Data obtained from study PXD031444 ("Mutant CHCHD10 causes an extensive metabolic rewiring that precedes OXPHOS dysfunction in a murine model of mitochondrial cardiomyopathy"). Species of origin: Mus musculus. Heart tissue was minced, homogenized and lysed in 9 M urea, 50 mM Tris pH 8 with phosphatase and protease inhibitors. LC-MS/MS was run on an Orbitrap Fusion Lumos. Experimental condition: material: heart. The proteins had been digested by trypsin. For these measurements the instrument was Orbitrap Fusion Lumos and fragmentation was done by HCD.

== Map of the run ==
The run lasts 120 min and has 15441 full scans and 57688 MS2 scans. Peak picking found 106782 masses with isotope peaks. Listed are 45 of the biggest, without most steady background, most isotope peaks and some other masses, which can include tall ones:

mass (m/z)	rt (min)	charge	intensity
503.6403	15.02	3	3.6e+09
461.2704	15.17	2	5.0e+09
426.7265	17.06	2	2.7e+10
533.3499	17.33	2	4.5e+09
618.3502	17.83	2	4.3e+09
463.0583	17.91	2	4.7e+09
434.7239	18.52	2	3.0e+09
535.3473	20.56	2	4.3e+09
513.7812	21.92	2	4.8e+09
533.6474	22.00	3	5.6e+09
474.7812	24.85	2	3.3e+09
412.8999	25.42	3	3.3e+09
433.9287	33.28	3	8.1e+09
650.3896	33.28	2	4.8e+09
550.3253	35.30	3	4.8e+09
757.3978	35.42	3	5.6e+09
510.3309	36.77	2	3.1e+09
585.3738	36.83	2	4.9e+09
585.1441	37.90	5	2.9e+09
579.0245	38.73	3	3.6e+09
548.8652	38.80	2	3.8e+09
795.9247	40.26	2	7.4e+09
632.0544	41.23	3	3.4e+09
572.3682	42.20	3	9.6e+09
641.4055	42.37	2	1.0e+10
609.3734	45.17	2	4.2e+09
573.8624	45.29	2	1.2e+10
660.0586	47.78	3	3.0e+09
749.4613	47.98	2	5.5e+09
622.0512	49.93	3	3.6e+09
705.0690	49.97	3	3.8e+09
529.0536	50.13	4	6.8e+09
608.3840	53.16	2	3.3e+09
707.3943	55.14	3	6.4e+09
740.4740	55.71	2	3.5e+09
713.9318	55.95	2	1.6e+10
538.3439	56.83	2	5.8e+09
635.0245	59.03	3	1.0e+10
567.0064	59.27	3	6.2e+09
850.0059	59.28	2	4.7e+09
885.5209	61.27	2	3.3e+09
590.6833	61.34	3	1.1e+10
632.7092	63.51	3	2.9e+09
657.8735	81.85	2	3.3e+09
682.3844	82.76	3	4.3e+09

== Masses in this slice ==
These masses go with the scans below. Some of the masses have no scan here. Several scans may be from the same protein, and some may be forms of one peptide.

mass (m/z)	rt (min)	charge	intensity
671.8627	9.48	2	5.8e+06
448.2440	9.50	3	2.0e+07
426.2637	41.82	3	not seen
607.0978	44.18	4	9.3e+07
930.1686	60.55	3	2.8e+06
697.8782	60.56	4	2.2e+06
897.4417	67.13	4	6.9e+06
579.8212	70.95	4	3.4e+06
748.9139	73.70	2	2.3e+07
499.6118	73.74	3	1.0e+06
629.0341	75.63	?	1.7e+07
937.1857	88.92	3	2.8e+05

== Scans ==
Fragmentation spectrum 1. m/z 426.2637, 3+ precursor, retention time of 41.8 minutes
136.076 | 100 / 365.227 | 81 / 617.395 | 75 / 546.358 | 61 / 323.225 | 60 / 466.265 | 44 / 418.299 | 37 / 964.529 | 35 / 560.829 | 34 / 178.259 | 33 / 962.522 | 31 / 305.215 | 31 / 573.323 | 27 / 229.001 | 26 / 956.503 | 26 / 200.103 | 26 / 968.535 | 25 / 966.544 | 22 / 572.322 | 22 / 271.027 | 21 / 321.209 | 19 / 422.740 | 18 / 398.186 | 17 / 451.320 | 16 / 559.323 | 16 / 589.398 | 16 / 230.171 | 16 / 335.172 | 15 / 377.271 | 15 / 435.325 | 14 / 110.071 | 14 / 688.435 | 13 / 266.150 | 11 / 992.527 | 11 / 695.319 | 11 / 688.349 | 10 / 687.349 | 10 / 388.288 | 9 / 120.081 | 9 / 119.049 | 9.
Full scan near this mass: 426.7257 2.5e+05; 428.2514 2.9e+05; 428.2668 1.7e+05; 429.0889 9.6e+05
Top hit: no confident match

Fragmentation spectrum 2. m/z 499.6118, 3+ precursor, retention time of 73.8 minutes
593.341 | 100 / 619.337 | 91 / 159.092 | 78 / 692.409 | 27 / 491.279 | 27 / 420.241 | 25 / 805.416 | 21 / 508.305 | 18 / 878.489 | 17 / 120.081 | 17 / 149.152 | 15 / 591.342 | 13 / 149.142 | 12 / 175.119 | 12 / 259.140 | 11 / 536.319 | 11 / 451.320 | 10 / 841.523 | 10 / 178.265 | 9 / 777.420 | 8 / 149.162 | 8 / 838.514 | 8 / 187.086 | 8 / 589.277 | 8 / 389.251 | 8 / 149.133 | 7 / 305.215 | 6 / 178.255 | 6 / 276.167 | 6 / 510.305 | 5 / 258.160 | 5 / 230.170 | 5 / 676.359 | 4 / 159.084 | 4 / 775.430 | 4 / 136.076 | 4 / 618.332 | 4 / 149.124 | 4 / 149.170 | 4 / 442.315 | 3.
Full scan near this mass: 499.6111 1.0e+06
Top hit: [TMTpro]-DAQWVGFITR
Chance of being right: 0.99
Peak identities: y1 175.119 | y2 276.167 | y3 389.251 | y4 536.319 | y5 593.341 | y6 692.409 | y7 878.489 | b1 420.241 | b2 491.279 | b3 619.337 | b4 805.416 | y2-NH3 259.140 | a3 591.342 | a4 777.420 | immonium F 120.081 | immonium W 159.092 | intact tag 305.215

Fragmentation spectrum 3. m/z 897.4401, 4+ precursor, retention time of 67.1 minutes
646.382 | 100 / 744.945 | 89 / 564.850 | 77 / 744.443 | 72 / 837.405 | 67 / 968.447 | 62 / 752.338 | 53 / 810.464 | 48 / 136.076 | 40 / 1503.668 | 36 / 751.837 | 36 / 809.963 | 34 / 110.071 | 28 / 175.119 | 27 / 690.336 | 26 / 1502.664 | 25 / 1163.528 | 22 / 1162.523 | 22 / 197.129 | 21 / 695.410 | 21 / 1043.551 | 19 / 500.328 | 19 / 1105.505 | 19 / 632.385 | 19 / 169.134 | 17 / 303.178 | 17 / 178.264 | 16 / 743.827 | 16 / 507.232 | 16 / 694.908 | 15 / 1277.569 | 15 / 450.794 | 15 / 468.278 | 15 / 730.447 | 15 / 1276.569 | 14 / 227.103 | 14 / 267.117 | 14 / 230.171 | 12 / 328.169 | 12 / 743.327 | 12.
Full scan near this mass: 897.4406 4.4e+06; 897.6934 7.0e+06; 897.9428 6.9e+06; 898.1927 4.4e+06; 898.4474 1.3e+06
Top hit: [TMTpro]-YK[TMTpro]VEYPVMYSTDPENGHMFNC[Carbamidomethyl]IQR
Chance of being right: 0.99
Peak identities: y1 175.119 | y2 303.178 | y5 690.336 | y6 837.405 | y7 968.447 | y8 1105.505 | y9 1162.523 | y10 1276.569 | y12 1502.664 | y12 2+ 751.837 | b1 468.278 | b2 2+ 450.794 | b3 2+ 500.328 | b4 2+ 564.850 | b5 2+ 646.382 | b6 2+ 694.908 | b7 2+ 744.443 | b8 2+ 809.963 | y12-NH3 2+ 743.327 | internal PV-CO 169.134 | internal PV 197.129 | internal PE 227.103 | internal PVM 328.169 | immonium H 110.071 | immonium Y 136.076 | b6 2+ iso1 695.410 | y12-NH3 2+ iso1 743.827 | b7 2+ iso1 744.945 | y12 2+ iso1 752.338 | b8 2+ iso1 810.464 | y9 iso1 1163.528 | y10 iso1 1277.569 | y12 iso1 1503.668

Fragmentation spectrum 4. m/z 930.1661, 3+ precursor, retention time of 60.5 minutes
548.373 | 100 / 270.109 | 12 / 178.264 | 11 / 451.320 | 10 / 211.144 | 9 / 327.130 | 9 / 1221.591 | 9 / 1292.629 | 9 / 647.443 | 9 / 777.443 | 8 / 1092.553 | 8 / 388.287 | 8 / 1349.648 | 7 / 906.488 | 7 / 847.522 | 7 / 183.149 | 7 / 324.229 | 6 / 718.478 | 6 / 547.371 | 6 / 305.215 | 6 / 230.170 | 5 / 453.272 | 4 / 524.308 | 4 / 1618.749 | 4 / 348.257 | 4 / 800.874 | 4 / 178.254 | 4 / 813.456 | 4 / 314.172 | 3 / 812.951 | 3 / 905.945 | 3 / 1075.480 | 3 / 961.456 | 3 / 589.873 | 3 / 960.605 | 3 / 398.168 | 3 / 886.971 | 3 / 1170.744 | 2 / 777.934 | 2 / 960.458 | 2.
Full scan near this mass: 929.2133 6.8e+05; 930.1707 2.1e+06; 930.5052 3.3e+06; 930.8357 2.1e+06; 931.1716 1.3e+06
Top hit: SGEAK[TMTpro]EGEEAGPGDPLLEAVPK[TMTpro]
Chance of being right: 0.99
Peak identities: y1 451.320 | y2 548.373 | y3 647.443 | y3 2+ 324.229 | y4 718.478 | y5 847.522 | y6 960.605 | y8 1170.744 | b5 777.443 | b6 906.488 | b8 1092.553 | b9 1221.591 | b10 1292.629 | b11 1349.648 | b14 1618.749 | b4-H2O 327.130 | b14-H2O 2+ 800.874 | b16-H2O 2+ 905.945 | internal PL-CO 183.149 | internal PL 211.144 | internal PGD 270.109 | internal LEA 314.172 | internal PLLE 453.272 | internal PLLEA 524.308 | intact tag 305.215

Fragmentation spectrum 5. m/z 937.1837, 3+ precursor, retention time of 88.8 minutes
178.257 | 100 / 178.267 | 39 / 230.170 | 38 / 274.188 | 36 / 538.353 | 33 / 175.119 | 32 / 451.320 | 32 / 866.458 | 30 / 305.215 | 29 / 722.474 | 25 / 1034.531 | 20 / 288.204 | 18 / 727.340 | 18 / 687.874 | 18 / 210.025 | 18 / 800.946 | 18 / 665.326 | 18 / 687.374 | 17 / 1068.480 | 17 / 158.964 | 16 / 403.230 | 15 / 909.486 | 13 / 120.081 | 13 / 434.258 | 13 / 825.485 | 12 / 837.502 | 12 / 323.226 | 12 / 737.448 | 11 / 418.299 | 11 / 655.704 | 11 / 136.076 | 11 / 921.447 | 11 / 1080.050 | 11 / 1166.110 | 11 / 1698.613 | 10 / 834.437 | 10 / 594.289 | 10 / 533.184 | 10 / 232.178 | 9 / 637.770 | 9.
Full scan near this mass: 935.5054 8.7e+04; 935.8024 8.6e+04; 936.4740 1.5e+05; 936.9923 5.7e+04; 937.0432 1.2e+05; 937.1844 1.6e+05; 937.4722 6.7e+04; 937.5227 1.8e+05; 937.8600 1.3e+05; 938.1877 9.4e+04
Top hit: [TMTpro]-C[Carbamidomethyl]FDVK[TMTpro]DVQMLQDAISK[TMTpro]
Chance of being right: 0.99
Peak identities: y1 451.320 | y2 538.353 | y4 722.474 | y5 837.502 | b3 727.340 | b6 2+ 687.374 | b9 2+ 866.458 | immonium F 120.081 | intact tag 305.215 | b6 2+ iso1 687.874

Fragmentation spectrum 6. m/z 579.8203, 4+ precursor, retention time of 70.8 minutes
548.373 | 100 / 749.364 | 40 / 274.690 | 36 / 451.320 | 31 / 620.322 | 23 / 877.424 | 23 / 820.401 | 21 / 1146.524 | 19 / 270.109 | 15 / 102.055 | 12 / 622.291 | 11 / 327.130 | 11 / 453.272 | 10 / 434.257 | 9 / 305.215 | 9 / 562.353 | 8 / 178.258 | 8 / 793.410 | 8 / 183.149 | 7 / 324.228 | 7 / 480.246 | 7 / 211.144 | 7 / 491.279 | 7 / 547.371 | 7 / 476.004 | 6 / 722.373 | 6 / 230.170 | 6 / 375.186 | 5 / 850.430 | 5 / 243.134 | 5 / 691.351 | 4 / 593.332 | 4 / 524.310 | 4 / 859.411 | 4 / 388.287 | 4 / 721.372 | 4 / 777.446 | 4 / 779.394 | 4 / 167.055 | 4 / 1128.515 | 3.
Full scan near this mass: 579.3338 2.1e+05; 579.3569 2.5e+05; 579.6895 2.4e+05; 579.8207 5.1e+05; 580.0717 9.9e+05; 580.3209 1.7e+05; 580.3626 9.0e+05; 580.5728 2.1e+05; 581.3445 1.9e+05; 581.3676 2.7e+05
Compared with scan 4, this peptide measures about 472.22 Da lighter. Shared peaks include scan 4's y1, y2 and y3 2+. Moved by the same mass: that scan's b6 to 434.257 (b1 here), b8 to 620.322 (b3 here), b9 to 749.364 (b4 here), b10 to 820.401 (b5 here), b11 to 877.424 (b6 here).
Top hit: [TMTpro]-EGEEAGPGDPLLEAVPK[TMTpro]
Chance of being right: 0.99
Peak identities: y1 451.320 | y2 548.373 | y2 2+ 274.690 | y3 2+ 324.228 | b1 434.257 | b2 491.279 | b3 620.322 | b4 749.364 | b5 820.401 | b6 877.424 | b9 1146.524 | b6-H2O 859.411 | b9-H2O 1128.515 | a4 721.372 | internal PL-CO 183.149 | internal PL 211.144 | internal LE 243.134 | internal PGD 270.109 | internal GPGD 327.130 | internal PLLE 453.272 | internal PGDPL 480.246 | internal PLLEA 524.310 | internal PGDPLL 593.332 | immonium E 102.055 | intact tag 305.215

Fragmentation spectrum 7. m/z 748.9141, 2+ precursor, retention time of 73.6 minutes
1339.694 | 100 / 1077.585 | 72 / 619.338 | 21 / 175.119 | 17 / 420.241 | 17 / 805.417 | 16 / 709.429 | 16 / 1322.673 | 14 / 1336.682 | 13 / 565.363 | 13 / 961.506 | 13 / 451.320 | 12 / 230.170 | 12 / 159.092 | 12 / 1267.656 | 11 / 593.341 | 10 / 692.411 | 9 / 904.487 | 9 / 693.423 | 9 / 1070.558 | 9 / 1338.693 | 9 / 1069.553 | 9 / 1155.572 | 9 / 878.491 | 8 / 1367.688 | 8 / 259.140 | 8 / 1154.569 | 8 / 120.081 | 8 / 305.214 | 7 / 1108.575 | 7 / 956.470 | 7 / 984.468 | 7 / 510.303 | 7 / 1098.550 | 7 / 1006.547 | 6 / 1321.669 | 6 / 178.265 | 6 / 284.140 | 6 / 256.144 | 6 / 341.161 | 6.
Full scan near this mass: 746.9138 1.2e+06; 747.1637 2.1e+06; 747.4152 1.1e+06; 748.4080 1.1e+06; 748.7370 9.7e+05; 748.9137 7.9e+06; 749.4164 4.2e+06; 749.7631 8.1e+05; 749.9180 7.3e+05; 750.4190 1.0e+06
Same neutral mass as scan 2, in a different charge state and at about the same time. Shared peaks include that scan's b1, b3, b4, y1, y5, y6 and y7.
Top hit: [TMTpro]-DAQWVGFITR
Chance of being right: 0.99
Peak identities: y1 175.119 | y5 593.341 | y6 692.411 | y7 878.491 | y8 1006.547 | y9 1077.585 | b1 420.241 | b3 619.338 | b4 805.417 | b5 904.487 | b6 961.506 | b7 1108.575 | y2-NH3 259.140 | immonium F 120.081 | immonium W 159.092 | intact tag 305.214

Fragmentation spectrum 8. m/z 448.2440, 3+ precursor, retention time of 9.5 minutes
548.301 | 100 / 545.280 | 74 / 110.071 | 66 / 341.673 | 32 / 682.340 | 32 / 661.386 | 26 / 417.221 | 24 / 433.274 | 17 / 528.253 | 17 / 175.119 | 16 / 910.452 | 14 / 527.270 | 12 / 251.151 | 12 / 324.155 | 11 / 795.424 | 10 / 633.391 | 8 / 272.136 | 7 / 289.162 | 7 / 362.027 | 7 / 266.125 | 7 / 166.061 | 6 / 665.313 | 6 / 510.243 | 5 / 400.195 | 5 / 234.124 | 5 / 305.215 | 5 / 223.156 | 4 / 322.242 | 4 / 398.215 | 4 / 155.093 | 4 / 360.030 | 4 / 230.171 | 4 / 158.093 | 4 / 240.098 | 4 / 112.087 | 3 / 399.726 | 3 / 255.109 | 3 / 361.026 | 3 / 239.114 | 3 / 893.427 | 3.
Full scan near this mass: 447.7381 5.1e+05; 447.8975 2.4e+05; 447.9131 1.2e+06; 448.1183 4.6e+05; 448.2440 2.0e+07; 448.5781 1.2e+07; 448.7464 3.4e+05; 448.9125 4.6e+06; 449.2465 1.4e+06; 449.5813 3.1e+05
Top hit: [TMTpro]-QDLHQQNR
Chance of being right: 0.99
Peak identities: y1 175.119 | y2 289.162 | y3 417.221 | y4 545.280 | y5 682.340 | y5 2+ 341.673 | y6 795.424 | y6 2+ 398.215 | y7 910.452 | b1 433.274 | b2 548.301 | b3 661.386 | b4 2+ 399.726 | y1-NH3 158.093 | y2-NH3 272.136 | y3-NH3 400.195 | y4-H2O 527.270 | y4-NH3 528.253 | y5-NH3 665.313 | y7-NH3 893.427 | a3 633.391 | internal LH-CO 223.156 | internal LH 251.151 | internal HQ 266.125 | immonium H 110.071 | immonium R-NH3 112.087 | intact tag 305.215

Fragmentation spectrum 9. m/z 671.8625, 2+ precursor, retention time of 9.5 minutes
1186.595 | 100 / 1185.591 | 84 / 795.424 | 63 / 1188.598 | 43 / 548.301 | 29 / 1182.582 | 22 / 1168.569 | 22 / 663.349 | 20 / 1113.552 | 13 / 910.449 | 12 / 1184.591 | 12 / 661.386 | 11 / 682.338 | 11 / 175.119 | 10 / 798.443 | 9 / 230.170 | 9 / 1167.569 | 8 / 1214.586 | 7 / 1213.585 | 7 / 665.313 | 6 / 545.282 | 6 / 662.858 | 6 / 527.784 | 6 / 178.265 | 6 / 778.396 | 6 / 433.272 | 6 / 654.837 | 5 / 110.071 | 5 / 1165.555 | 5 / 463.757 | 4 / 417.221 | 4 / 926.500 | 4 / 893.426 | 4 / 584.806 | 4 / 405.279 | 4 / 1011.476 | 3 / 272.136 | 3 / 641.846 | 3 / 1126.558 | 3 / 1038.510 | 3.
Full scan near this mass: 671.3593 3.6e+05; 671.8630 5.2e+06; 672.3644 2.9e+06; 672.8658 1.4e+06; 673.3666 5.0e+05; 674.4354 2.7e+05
Same neutral mass as scan 8, in a different charge state and at about the same time. The peaks in common include that scan's b2, b3, y1, y3, y4, y5, y6 and y7.
Top hit: [TMTpro]-QDLHQQNR
Chance of being right: 0.99
Peak identities: y1 175.119 | y3 417.221 | y4 545.282 | y5 682.338 | y6 795.424 | y7 910.449 | b1 433.272 | b2 548.301 | b3 661.386 | b4 798.443 | b5 926.500 | b5 2+ 463.757 | b6 2+ 527.784 | b7 2+ 584.806 | y2-NH3 272.136 | y5-NH3 665.313 | y6-NH3 778.396 | y7-NH3 893.426 | a1 405.279 | parent-H2O 2+ 662.858 | parent-NH3 2+ 663.349 | immonium H 110.071

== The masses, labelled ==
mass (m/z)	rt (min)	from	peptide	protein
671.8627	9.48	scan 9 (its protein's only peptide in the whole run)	[TMTpro]-QDLHQQNR	Emp2 (rests on one peptide)
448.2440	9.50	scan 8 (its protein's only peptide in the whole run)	[TMTpro]-QDLHQQNR	Emp2 (rests on one peptide)
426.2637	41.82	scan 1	not assigned	-
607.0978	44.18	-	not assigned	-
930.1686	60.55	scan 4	SGEAK[TMTpro]EGEEAGPGDPLLEAVPK[TMTpro]	Cdc37
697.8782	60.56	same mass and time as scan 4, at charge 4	SGEAK[TMTpro]EGEEAGPGDPLLEAVPK[TMTpro]	Cdc37
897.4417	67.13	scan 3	[TMTpro]-YK[TMTpro]VEYPVMYSTDPENGHMFNC[Carbamidomethyl]IQR	Mgst3
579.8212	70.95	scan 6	[TMTpro]-EGEEAGPGDPLLEAVPK[TMTpro]	Cdc37
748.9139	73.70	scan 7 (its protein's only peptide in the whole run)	[TMTpro]-DAQWVGFITR	Asah1 (rests on one peptide)
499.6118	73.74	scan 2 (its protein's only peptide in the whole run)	[TMTpro]-DAQWVGFITR	Asah1 (rests on one peptide)
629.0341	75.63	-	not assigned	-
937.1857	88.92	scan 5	[TMTpro]-C[Carbamidomethyl]FDVK[TMTpro]DVQMLQDAISK[TMTpro]	Cdc37

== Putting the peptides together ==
- Scans 4, 5 and 6: 3 peptides of Hsp90 co-chaperone Cdc37 (Cdc37, Q61081). These scans cover residues 309-324 and 349-370 of its 379 residues.